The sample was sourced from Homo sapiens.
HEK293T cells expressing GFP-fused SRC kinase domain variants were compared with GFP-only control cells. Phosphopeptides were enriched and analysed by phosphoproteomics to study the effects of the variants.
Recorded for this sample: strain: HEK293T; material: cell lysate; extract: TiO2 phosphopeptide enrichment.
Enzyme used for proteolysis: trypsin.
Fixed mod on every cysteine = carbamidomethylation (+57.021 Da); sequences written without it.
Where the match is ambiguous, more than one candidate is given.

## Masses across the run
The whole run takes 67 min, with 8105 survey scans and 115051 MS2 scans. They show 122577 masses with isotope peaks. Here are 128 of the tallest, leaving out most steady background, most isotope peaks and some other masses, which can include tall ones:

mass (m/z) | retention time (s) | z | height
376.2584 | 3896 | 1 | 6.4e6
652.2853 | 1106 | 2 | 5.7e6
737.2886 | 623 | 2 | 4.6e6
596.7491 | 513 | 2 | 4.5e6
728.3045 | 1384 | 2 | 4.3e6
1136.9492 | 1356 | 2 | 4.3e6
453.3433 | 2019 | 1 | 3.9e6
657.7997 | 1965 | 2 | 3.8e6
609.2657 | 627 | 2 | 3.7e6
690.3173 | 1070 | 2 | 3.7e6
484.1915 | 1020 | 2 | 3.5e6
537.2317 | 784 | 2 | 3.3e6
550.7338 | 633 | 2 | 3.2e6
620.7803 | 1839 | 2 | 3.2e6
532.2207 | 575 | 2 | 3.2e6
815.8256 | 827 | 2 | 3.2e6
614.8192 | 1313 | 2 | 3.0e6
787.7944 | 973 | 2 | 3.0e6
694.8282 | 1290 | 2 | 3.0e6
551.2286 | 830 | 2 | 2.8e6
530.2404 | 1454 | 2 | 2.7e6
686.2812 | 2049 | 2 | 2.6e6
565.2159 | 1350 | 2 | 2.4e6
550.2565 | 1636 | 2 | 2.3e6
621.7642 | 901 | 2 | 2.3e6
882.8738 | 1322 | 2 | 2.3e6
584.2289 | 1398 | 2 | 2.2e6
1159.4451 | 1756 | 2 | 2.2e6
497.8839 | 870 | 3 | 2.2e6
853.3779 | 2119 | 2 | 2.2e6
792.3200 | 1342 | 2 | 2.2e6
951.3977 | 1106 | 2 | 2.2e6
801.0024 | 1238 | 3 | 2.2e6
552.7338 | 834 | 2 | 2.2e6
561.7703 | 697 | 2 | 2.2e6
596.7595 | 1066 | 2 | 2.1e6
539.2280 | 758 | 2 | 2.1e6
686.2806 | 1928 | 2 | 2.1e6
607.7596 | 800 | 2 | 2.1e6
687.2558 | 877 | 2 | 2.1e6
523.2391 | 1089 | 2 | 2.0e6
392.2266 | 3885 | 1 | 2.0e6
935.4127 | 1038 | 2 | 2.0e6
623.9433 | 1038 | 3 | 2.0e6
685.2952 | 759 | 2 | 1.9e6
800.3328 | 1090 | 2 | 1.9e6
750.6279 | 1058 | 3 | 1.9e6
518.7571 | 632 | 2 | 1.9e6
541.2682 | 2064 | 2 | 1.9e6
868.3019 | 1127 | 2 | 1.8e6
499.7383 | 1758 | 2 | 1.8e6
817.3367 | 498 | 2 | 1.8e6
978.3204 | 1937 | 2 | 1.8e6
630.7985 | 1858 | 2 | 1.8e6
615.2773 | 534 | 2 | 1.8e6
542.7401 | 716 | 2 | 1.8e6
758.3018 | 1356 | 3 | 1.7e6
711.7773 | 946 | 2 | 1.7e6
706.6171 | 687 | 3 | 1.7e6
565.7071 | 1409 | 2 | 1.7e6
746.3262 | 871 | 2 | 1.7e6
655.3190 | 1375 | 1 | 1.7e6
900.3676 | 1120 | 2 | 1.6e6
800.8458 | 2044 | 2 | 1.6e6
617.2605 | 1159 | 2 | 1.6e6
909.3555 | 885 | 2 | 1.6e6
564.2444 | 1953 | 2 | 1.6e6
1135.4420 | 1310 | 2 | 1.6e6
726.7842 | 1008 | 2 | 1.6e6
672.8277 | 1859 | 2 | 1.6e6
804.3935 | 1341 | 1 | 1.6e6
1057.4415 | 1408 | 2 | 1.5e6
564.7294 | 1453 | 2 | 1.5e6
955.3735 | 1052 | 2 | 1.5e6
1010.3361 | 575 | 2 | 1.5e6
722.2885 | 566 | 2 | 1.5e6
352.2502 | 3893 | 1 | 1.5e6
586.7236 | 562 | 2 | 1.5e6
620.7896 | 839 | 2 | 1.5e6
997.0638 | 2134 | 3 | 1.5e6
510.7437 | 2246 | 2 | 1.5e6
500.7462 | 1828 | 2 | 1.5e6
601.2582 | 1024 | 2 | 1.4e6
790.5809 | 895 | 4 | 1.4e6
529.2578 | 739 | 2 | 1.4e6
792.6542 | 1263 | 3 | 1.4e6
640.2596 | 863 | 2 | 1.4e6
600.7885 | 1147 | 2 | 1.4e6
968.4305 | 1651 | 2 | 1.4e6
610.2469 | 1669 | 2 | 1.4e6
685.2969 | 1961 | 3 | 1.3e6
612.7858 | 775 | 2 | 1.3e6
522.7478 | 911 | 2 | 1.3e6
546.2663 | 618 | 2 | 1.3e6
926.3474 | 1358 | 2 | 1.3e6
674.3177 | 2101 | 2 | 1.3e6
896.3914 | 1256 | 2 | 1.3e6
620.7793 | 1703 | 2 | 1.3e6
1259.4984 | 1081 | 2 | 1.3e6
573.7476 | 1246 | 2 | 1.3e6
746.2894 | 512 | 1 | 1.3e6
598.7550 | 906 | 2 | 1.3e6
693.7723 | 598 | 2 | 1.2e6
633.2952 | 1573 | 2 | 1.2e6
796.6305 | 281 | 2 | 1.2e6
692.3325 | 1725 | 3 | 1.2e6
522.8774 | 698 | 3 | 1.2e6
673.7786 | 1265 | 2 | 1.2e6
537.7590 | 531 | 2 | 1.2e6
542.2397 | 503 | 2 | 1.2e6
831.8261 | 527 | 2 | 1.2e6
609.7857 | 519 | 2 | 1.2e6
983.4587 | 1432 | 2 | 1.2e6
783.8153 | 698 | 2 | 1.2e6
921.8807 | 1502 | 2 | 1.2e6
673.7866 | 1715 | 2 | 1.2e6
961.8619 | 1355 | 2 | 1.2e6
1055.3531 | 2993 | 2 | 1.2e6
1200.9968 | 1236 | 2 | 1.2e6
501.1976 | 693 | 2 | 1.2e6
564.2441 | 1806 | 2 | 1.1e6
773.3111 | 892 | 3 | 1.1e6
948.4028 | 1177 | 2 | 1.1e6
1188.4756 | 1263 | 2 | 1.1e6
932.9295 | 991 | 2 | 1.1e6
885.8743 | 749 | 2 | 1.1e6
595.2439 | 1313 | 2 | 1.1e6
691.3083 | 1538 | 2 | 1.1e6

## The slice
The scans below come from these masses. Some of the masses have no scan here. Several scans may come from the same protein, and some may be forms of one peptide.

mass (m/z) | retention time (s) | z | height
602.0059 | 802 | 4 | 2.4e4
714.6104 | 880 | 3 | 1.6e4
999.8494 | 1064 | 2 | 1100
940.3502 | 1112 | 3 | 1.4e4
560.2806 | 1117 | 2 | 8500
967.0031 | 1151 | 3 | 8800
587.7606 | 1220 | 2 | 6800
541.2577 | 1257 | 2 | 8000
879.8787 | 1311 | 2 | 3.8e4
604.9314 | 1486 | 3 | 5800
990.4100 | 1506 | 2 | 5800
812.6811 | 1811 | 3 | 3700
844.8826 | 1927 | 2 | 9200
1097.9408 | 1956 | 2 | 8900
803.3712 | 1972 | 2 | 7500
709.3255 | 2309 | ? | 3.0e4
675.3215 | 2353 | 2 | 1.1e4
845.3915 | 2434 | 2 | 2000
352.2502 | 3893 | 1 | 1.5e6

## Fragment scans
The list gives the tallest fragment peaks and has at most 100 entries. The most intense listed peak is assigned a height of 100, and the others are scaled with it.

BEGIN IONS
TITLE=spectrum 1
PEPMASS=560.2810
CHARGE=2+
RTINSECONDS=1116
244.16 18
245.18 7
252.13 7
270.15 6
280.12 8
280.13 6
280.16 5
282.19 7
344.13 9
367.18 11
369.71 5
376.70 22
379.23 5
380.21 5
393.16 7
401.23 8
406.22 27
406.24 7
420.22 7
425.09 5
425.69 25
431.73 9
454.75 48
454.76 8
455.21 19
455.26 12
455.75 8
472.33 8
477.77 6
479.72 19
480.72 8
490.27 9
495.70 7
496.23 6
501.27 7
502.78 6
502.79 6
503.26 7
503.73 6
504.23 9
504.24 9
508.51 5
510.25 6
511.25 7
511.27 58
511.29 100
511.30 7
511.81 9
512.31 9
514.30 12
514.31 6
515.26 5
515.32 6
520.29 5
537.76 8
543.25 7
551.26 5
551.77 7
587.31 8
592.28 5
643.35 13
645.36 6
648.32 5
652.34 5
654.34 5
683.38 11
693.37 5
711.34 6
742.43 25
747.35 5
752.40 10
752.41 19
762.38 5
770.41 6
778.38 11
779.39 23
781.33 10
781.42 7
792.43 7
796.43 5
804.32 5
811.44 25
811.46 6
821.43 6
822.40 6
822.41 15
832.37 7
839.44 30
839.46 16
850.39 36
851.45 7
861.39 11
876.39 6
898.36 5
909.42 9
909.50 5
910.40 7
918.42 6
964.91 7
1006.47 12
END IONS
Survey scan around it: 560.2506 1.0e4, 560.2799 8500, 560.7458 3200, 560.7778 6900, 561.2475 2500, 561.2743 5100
Matched peaks: {"y2 +PK": 244.16, "y4 +NR": 514.31, "y5 +E": 643.35, "y6 +V": 742.43, "y7 +S[+79.9663]": 909.42, "y7++": 455.21, "y8 +P": 1006.47, "b7": 876.39, "y7-H3PO4": 811.44, "y7-H3PO4++": 406.22, "y8-H3PO4++": 454.75, "b3-H3PO4": 280.16, "b4-H3PO4": 379.23, "parent-H3PO4++": 511.29, "parent-NH3++": 551.77}
Ranked matches: {"LPS[+79.9663]VENRPK": "near certain"}

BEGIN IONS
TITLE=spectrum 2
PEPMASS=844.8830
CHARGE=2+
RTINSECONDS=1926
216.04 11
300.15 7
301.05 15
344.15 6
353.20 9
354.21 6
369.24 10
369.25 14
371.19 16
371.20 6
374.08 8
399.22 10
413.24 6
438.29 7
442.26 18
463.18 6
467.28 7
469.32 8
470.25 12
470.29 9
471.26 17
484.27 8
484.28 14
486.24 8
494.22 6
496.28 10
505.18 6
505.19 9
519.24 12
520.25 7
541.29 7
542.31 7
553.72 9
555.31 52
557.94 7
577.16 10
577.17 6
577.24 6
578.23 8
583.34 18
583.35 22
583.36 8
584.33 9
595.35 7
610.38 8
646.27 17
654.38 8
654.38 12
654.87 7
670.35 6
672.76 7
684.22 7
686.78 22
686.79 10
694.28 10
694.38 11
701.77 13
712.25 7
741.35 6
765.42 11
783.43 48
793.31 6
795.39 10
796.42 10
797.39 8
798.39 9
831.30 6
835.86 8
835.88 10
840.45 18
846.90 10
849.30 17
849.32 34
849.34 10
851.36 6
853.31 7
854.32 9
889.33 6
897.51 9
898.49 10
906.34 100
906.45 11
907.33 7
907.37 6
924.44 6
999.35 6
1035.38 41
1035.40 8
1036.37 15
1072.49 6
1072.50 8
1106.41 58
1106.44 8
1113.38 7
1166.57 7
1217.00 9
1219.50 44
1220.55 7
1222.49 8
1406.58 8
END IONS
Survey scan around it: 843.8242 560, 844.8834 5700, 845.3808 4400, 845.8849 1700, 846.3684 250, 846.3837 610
Matched peaks: {"y3 +Y[+79.9663]SR": 505.18, "y7": 849.32, "y8 +G": 906.34, "y9 +E": 1035.38, "y10 +A": 1106.41, "y10++": 553.72, "y11 +L": 1219.50, "b4": 399.22, "b5 +A": 470.25, "b6 +L": 583.35, "b7 +A": 654.38, "b8 +E": 783.43, "b9 +G": 840.45, "y7-H2O": 831.30, "y13-H2O++": 694.28, "b8-H2O": 765.42, "b13-H2O": 1166.57, "parent-H2O++": 835.88, "int DAL": 300.15, "int DALA": 371.19}
Ranked matches: {"LAVDALAEGGSEAY[+79.9663]SR": "very likely"}

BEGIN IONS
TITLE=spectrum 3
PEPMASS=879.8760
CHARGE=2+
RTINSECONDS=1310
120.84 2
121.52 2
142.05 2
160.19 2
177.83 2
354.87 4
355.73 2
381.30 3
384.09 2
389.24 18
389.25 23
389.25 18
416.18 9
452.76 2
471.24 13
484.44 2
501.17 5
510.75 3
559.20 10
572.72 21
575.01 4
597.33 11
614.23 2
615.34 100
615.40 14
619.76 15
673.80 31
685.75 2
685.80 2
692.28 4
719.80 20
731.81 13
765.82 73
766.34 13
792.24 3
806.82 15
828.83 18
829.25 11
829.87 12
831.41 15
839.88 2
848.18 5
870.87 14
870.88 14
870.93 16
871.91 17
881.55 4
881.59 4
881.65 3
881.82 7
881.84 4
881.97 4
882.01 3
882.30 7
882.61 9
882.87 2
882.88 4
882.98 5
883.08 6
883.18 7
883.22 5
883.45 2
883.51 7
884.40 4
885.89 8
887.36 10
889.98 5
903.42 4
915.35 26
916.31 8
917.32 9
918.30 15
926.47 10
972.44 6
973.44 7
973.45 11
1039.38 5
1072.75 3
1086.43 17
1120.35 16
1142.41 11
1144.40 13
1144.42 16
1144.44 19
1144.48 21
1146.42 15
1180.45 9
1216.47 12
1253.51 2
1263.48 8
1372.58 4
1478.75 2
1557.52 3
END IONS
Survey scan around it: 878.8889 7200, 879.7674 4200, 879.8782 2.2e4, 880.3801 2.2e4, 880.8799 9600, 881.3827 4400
Matched peaks: {"y3 +LEK": 389.24, "y5 +PE": 615.34, "y8 +END": 973.45, "y9 +Y[+79.9663]": 1216.47, "y12++ +ADK": 765.82, "b7": 915.35, "b9 +ND": 1144.42, "b9++": 572.72, "b11++ +PE": 685.75, "b13++ +LE": 806.82, "y5-H2O": 597.33, "parent-H2O++": 870.87}
Ranked matches: {"LDADKY[+79.9663]ENDPELEK": "near certain"}

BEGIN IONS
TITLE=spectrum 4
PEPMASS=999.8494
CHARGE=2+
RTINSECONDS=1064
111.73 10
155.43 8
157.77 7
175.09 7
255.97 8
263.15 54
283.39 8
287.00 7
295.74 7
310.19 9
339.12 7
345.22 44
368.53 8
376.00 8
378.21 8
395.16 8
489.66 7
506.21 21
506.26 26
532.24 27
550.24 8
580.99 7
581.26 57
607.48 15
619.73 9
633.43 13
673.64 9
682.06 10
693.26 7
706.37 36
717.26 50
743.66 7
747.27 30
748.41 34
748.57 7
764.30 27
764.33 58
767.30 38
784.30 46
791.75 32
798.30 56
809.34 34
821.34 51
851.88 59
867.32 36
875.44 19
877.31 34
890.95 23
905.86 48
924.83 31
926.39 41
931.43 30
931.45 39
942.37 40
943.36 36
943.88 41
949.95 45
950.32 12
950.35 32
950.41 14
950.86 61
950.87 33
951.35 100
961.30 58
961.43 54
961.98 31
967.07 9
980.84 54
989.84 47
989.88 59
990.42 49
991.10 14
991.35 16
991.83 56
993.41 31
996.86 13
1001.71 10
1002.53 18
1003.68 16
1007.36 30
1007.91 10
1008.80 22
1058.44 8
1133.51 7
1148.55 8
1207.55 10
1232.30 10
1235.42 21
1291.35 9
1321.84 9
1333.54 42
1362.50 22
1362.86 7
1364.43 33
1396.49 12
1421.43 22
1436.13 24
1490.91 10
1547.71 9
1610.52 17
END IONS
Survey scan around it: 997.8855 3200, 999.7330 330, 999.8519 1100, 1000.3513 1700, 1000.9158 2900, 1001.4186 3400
Matched peaks: {"y4": 506.21, "y6 +EE": 764.30, "y12++": 791.75, "b6": 747.27, "b10": 1235.42, "b11 +E": 1364.43, "parent-H3PO4++": 950.86, "parent-NH3++": 991.35, "parent-H3PO4++ isotope": 951.35}
Ranked matches: {"TSEVY[+79.9663]SDDEEEEEDDK": "very likely"}

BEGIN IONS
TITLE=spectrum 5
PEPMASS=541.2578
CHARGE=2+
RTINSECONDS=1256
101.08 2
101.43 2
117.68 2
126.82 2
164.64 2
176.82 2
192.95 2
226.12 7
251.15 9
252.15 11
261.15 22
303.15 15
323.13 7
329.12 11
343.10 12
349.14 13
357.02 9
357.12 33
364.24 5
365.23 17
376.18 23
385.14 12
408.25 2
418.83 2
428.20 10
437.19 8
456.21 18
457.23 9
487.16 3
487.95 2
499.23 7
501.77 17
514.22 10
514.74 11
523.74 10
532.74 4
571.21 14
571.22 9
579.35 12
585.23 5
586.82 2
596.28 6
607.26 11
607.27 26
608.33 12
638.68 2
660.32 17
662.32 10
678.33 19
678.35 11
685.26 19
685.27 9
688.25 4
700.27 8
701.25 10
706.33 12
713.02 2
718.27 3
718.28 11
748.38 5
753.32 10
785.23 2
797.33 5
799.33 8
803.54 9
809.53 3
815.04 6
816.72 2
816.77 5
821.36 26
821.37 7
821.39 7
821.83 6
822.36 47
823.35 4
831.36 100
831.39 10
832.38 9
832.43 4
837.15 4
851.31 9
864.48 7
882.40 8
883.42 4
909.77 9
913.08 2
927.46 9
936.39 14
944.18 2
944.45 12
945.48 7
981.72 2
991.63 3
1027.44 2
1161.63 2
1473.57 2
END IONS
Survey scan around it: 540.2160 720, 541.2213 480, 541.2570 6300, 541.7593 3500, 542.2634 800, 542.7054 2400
Matched peaks: {"y2 +NK": 261.15, "y3 +D": 376.18, "y5 +Y[+79.9663]V": 718.28, "y6 +I": 831.36, "y7 +I": 944.45, "b2 +HI": 251.15, "b3 +I": 364.24, "b4 +Y[+79.9663]": 607.27, "b5 +V": 706.33, "b6 +D": 821.36, "y4-H2O": 457.23, "y5-H2O": 700.27, "y5-NH3": 701.25, "parent-NH3++": 532.74, "int IY[+79.9663]VD": 571.21}
Ranked matches: {"HIIY[+79.9663]VDNK": "near certain"}

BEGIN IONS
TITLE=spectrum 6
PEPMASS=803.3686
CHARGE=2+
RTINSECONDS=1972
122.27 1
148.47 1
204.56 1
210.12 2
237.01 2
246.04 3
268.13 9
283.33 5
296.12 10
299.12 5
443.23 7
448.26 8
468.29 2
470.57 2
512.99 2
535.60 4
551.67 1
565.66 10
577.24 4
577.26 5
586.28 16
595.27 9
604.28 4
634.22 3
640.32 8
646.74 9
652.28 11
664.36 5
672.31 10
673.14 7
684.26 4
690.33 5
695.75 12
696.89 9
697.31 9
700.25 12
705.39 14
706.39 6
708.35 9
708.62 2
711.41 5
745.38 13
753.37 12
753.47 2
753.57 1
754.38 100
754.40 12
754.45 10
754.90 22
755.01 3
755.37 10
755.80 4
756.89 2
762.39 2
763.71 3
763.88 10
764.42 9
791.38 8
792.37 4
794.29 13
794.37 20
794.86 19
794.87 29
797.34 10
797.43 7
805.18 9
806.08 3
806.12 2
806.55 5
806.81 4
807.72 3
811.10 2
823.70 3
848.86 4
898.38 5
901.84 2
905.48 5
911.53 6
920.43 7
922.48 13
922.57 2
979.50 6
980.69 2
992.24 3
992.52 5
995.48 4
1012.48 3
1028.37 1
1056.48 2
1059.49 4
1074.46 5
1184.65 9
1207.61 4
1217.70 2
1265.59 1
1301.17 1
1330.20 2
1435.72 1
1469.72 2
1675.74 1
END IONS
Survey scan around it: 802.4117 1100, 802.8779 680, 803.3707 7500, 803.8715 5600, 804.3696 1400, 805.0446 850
Matched peaks: {"y6": 684.26, "y7 +I": 797.34, "y8 +T": 898.38, "b5": 595.27, "b6 +L": 708.35, "b8 +TI": 922.48, "y6-H3PO4": 586.28, "y11-H2O": 1207.61, "b5-H2O": 577.26, "b6-H2O": 690.33, "b7-H3PO4": 711.41, "b7-H2O": 791.38, "b7-NH3": 792.37, "b9-H3PO4": 911.53, "parent-H3PO4++": 754.38, "parent-H2O++": 794.37, "parent-NH3++": 794.86, "parent-H2O++ isotope": 794.87}
Ranked matches: {"RGS[+79.9663]LTLTISGES[+79.9663]PK": "likely", "RGSLT[+79.9663]LTISGES[+79.9663]PK": "long shot"}
The peaks do not settle the modification site.

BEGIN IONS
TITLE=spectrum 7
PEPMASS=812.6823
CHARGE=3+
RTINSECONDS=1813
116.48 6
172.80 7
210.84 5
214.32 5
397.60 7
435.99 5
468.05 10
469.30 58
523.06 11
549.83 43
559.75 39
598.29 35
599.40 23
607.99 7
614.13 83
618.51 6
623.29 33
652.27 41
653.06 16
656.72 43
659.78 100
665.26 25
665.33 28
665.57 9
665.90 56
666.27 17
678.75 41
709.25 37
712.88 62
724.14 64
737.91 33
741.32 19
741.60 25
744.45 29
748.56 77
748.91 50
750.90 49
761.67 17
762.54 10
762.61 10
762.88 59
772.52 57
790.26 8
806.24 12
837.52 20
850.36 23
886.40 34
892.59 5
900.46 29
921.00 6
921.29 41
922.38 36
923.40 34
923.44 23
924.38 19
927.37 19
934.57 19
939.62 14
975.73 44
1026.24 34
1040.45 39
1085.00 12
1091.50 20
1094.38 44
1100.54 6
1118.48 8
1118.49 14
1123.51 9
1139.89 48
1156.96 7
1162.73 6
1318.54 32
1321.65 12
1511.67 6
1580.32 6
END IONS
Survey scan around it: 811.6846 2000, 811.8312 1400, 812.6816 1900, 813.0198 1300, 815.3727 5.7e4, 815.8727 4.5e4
Matched peaks: {"y5": 665.26, "y7 +GQ": 850.36, "y11": 1318.54, "y11++": 659.78, "b8": 922.38, "b10 +PV": 1118.49, "b10++": 559.75, "b16++": 886.40, "y10-H3PO4": 1123.51, "y20-H3PO4++": 1091.50}
Ranked matches: {"RMEDEGGFPVPQENGQPES[+79.9663]PR": "very likely"}

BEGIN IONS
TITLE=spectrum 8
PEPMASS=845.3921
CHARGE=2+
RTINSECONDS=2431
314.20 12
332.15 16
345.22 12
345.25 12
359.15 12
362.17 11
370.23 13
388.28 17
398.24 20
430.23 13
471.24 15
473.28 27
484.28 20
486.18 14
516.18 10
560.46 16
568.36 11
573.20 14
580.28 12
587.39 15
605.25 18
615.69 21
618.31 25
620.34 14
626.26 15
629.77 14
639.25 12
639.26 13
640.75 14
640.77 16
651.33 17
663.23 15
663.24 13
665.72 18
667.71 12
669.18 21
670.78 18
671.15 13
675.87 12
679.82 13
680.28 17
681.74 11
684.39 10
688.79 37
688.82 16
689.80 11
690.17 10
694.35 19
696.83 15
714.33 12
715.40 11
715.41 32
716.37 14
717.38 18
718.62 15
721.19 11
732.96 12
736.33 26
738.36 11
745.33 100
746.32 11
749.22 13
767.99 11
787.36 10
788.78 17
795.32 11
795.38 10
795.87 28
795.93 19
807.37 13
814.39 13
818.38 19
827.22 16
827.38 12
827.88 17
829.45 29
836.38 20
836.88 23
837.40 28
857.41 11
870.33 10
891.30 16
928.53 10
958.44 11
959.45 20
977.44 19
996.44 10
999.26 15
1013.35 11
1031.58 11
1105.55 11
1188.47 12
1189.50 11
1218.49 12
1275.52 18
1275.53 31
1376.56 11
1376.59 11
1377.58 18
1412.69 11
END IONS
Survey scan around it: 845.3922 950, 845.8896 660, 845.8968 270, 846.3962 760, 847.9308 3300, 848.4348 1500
Matched peaks: {"y3 +GIR": 345.22, "y5 +GA": 473.28, "y7 +EL": 715.41, "y8 +Y[+79.9663]": 958.44, "y10 +DD": 1188.47, "y11 +S": 1275.52, "y12 +T": 1376.56, "y12++": 688.79, "y13++ +L": 745.33, "y12-NH3++": 680.28, "y13-H2O++": 736.33, "b5-H2O": 484.28, "b7-H2O": 714.33, "parent-H2O++": 836.38, "parent-NH3++": 836.88, "y12 isotope": 1377.58}
Ranked matches: {"SLLTSDDY[+79.9663]ELGAGIR": "near certain"}

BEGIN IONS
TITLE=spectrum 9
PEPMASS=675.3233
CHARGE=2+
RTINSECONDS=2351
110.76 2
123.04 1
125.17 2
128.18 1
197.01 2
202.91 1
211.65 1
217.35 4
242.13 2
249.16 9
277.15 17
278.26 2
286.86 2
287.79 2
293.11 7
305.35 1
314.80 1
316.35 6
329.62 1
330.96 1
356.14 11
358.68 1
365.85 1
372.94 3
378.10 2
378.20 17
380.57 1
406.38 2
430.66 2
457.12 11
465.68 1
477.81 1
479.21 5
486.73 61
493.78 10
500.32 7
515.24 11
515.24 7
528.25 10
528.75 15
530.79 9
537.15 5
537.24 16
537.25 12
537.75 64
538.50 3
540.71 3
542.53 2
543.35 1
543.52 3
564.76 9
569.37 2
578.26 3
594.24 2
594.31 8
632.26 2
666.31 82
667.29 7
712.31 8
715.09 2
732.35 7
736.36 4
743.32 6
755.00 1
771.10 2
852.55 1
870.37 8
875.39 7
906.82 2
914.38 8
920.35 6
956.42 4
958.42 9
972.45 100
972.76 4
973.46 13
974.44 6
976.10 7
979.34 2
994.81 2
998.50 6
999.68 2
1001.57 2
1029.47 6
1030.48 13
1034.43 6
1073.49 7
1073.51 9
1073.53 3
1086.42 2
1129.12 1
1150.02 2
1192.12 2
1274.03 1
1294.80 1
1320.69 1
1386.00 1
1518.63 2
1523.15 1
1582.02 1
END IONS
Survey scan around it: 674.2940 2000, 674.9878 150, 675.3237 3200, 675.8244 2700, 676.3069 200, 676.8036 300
Matched peaks: {"y7": 875.39, "y8 +P": 972.45, "y8++": 486.73, "y9 +T": 1073.49, "y9++": 537.25, "b2 +YL": 277.15, "b3 +T": 378.20, "b7": 920.35, "y9-H2O++": 528.25, "a2": 249.16, "parent-H2O++": 666.31}
Ranked matches: {"YLTPY[+79.9663]DSLLGK": "very likely"}

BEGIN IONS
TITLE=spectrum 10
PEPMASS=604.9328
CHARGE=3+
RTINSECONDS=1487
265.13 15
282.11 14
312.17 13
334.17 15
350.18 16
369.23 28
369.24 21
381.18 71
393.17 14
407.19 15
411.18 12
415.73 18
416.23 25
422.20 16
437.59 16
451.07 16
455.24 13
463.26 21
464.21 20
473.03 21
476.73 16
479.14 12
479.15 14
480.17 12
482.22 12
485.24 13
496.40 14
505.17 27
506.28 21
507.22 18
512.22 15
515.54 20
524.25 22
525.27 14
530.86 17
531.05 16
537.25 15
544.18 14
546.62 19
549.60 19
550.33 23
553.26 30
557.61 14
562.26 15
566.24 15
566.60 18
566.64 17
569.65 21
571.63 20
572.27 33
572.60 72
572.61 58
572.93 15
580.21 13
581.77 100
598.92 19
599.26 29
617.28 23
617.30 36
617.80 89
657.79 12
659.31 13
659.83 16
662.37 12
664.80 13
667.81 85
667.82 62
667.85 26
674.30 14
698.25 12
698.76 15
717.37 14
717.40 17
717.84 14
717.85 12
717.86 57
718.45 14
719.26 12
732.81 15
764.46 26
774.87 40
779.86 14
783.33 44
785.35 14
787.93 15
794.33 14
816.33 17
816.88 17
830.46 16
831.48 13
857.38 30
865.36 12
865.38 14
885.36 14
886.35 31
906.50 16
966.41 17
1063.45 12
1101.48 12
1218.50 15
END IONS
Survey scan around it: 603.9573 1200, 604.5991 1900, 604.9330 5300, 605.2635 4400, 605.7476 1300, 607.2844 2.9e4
Matched peaks: no assignments
Ranked matches: unidentified

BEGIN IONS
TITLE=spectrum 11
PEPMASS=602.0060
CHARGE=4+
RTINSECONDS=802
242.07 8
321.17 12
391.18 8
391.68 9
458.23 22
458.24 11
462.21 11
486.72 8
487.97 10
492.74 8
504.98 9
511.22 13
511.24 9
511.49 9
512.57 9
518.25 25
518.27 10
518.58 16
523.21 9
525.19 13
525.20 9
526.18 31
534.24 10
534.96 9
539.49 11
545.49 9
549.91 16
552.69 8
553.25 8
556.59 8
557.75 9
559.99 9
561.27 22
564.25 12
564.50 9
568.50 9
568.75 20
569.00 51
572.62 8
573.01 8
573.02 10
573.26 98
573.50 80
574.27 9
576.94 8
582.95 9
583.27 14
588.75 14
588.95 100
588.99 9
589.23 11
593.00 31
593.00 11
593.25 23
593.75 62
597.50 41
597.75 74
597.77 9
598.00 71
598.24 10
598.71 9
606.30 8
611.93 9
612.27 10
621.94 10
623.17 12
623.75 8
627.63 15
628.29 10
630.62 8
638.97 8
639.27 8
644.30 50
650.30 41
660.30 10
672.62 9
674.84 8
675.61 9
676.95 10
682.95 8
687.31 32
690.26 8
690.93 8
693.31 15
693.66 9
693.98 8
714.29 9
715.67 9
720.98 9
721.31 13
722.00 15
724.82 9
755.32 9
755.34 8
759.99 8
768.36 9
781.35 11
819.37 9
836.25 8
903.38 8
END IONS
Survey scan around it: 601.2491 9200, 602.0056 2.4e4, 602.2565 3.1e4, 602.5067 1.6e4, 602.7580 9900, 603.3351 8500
Matched peaks: {"y3 +SSK": 321.17, "y4 +H": 458.23, "y5 +D": 573.26, "y6 +A": 644.30, "y7 +H": 781.35, "y7++": 391.18, "y14+++": 518.25, "y15+++ +D": 556.59, "y16+++ +P": 588.95, "y18+++ +S[+79.9663]D": 682.95, "y12-H2O++": 674.84, "y14-NH3++": 768.36, "b5-H2O": 623.17, "b7-NH3": 836.25, "b12-H2O++": 690.26, "parent-H2O++++": 597.50, "parent-NH3++++": 597.75, "parent-NH3++++ isotope": 598.00}
Ranked matches: {"QTES[+79.9663]DPDADRTTLNHADHSSK": "long shot", "QT[+79.9663]ESDPDADRTTLNHADHSSK": "long shot", "QTESDPDADRTT[+79.9663]LNHADHSSK": "long shot", "QTESDPDADRT[+79.9663]TLNHADHSSK": "long shot"}
The peaks do not settle the modification site.

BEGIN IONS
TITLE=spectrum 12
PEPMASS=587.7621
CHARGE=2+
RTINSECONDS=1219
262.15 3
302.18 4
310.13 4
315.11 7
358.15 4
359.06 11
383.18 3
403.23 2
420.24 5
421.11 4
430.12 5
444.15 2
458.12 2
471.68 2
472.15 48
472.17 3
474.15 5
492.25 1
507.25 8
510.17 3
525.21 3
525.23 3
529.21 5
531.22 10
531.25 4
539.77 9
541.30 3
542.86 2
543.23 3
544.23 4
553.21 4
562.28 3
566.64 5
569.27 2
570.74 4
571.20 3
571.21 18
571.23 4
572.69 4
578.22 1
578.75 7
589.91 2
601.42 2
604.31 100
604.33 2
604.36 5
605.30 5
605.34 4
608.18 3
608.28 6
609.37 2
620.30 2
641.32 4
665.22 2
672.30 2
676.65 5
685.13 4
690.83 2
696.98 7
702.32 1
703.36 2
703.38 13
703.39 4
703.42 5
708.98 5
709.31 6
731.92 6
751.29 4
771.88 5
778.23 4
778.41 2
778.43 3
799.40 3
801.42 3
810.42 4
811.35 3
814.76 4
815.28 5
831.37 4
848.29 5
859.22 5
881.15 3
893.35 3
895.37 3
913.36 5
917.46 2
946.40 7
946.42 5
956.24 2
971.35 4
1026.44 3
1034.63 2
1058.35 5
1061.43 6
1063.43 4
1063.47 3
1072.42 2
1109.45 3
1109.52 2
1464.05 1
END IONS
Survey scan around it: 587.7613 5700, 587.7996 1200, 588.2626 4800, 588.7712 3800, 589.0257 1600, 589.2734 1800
Matched peaks: {"y2 +SR": 262.15, "y5 +SSA": 507.25, "y6 +P": 604.31, "y7 +V": 703.38, "y8 +Y[+79.9663]": 946.40, "y9 +D": 1061.43, "y9++": 531.22, "b3 +LDY[+79.9663]": 472.15, "b4 +V": 571.21, "b8": 913.36, "b4-H2O": 553.21, "b8-H2O": 895.37, "a3": 444.15, "parent-H2O++": 578.75, "int DY[+79.9663]": 359.06}
Ranked matches: {"LDY[+79.9663]VPSSASR": "near certain"}

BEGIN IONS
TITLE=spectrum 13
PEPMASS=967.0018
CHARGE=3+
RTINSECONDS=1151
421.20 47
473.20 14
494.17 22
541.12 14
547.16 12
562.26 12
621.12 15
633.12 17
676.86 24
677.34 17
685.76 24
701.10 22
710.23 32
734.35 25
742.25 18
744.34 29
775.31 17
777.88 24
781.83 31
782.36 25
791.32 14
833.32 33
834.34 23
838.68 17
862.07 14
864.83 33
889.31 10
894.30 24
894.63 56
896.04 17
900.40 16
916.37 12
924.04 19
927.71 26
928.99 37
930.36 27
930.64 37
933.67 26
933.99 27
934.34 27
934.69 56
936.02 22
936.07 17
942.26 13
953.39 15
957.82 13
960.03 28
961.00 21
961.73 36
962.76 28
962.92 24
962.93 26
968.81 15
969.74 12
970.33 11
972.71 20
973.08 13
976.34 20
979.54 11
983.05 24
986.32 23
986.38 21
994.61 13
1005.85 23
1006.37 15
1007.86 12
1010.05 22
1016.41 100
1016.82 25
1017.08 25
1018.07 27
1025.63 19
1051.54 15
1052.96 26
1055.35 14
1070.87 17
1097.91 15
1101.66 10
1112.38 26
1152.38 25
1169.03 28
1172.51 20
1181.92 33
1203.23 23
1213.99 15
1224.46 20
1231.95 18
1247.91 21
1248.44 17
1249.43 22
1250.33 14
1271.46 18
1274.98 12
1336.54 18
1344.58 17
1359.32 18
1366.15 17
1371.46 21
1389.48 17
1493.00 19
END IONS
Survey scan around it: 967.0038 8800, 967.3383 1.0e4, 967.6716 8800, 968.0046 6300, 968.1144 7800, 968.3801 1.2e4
Matched peaks: {"y14++": 864.83, "y16++ +S[+79.9663]D": 1005.85, "y20++": 1247.91, "y22+++ +GE": 894.30, "b8": 889.31, "y18-NH3++": 1112.38, "b7-H2O": 742.25, "b8-H3PO4": 791.32, "parent-H3PO4+++": 934.34, "parent-H2O+++": 961.00, "y22+++ isotope": 894.63}
Ranked matches: {"AFGES[+79.9663]STES[+79.9663]DEEEEEGCGHTHCVR": "long shot", "AFGESS[+79.9663]TES[+79.9663]DEEEEEGCGHTHCVR": "long shot", "AFGESST[+79.9663]ES[+79.9663]DEEEEEGCGHTHCVR": "long shot"}
The peaks do not settle the modification site.

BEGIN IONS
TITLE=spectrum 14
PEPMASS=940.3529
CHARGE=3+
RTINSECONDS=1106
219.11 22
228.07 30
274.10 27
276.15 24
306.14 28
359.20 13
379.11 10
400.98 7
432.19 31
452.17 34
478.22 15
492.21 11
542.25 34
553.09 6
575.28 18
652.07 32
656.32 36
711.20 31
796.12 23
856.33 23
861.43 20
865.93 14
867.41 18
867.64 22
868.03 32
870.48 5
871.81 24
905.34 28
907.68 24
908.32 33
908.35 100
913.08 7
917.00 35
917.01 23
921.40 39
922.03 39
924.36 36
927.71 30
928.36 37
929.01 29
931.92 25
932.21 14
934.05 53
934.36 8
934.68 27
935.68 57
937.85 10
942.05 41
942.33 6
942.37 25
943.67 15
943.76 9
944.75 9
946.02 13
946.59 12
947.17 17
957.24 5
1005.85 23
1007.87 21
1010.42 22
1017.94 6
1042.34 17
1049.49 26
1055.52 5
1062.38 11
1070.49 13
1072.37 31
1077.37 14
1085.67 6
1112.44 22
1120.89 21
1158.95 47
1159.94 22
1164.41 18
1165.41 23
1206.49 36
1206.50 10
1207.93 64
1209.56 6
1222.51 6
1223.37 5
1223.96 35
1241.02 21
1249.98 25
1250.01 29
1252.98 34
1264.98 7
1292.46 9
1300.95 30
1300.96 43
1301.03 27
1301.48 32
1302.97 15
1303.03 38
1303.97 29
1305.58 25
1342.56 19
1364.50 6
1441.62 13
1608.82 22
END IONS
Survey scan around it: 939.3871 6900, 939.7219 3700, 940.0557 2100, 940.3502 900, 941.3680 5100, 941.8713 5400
Matched peaks: {"y10": 1292.46, "y16++": 1005.85, "y18++ +TE": 1120.89, "y19++ +S": 1164.41, "y20++ +S": 1207.93, "y22++ +GE": 1300.96, "y22+++": 867.64, "b2 +AF": 219.11, "b5 +GES": 492.21, "y7-H2O": 928.36, "y20-H3PO4++": 1158.95, "parent-H3PO4+++": 907.68, "parent-NH3+++": 934.68}
Ranked matches: {"AFGESSTESDEEEEEGCGHT[+79.9663]HCVR": "very likely", "AFGESSTES[+79.9663]DEEEEEGCGHTHCVR": "long shot"}
The peaks do not settle the modification site.

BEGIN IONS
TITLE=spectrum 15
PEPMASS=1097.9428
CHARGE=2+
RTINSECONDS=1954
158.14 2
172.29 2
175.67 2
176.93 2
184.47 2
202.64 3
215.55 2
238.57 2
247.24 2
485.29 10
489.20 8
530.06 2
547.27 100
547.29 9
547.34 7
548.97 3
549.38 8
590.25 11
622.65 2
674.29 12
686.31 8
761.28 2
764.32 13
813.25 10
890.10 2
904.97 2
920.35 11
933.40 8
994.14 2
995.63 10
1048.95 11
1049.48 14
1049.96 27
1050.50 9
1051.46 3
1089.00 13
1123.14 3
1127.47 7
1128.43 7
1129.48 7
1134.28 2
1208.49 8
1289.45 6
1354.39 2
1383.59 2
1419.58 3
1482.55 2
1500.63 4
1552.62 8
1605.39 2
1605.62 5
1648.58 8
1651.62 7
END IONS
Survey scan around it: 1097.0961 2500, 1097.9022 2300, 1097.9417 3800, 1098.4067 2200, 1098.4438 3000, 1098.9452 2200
Matched peaks: {"y5": 547.27, "y10": 1128.43, "y14": 1605.62, "b4": 489.20, "b5 +T": 590.25, "b8 +NDT": 920.35, "b14": 1648.58, "parent-H3PO4++": 1048.95}
Ranked matches: {"MDIETNDTFS[+79.9663]DEAVPESSK": "very likely"}

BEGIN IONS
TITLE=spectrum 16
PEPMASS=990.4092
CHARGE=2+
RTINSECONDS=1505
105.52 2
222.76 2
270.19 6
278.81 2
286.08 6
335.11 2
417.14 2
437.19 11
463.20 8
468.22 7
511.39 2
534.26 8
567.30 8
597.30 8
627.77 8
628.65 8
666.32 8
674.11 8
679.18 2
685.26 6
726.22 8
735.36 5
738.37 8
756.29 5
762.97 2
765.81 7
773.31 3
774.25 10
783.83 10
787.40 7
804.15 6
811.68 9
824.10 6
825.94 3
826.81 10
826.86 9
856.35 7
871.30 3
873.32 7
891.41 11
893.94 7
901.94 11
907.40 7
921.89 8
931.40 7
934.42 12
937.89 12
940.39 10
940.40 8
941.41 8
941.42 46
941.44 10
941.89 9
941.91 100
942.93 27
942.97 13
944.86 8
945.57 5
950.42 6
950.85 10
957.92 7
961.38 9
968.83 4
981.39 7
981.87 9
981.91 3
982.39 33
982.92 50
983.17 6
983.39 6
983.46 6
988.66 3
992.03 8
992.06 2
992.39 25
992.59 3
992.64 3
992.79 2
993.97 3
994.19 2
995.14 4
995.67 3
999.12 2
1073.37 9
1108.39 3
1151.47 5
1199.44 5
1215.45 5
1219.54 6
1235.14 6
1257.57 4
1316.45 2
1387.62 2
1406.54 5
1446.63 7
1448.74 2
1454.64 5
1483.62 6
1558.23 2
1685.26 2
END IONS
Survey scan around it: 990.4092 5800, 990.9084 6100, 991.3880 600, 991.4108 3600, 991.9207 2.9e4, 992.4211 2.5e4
Matched peaks: {"y4": 534.26, "b2 +RL": 270.19, "b3 +S[+79.9663]": 437.19, "b6 +LGQ": 735.36, "b8 +GD": 907.40, "b14-NH3++": 765.81, "parent-H3PO4++": 941.42, "parent-H2O++": 981.39, "parent-NH3++": 981.91}
Ranked matches: {"RLS[+79.9663]LGQGDS[+79.9663]TEAATEER": "toss-up", "RLS[+79.9663]LGQGDSTEAAT[+79.9663]EER": "long shot", "RLS[+79.9663]LGQGDST[+79.9663]EAATEER": "long shot"}
The peaks do not settle the modification site.

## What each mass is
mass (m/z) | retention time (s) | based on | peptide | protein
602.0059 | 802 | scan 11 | QTES[+79.9663]DPDADRTTLNHADHSSK (site uncertain) | EHBP1
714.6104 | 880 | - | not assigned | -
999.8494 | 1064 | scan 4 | TSEVY[+79.9663]SDDEEEEEDDK | RTF1
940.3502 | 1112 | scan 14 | AFGESSTESDEEEEEGCGHT[+79.9663]HCVR (site uncertain) | PPP1R11
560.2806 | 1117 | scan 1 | LPS[+79.9663]VENRPK | TNRC18
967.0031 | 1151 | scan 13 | AFGES[+79.9663]STES[+79.9663]DEEEEEGCGHTHCVR (only a guess) | PPP1R11, if the peptide is right
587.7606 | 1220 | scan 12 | LDY[+79.9663]VPSSASR | FAM83H
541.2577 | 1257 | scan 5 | HIIY[+79.9663]VDNK | ACSL4
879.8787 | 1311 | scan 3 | LDADKY[+79.9663]ENDPELEK | ADI1
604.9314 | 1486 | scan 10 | not assigned | -
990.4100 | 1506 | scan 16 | RLS[+79.9663]LGQGDS[+79.9663]TEAATEER (site uncertain) | FAM83H
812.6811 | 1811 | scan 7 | RMEDEGGFPVPQENGQPES[+79.9663]PR | FAM83H
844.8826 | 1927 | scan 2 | LAVDALAEGGSEAY[+79.9663]SR | FAM83H
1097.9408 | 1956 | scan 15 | MDIETNDTFS[+79.9663]DEAVPESSK | NBN
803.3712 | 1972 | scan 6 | RGS[+79.9663]LTLTISGES[+79.9663]PK (site uncertain) | FAM83H
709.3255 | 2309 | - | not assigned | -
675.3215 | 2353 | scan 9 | YLTPY[+79.9663]DSLLGK | TNRC18
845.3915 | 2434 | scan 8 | SLLTSDDY[+79.9663]ELGAGIR | TNRC18
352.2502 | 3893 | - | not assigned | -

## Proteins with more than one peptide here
- Scans 1, 8 and 9: 3 peptides of Trinucleotide repeat-containing gene 18 protein (TNRC18, O15417). These scans cover residues 1559-1573, 1665-1675 and 2769-2777 of its 2968 residues.
- Scans 2, 6, 7, 12 and 16: 5 peptides of Protein FAM83H (FAM83H, Q6ZRV2). These scans cover residues 30-45, 508-517, 934-947 and 980-1017 of its 1179 residues.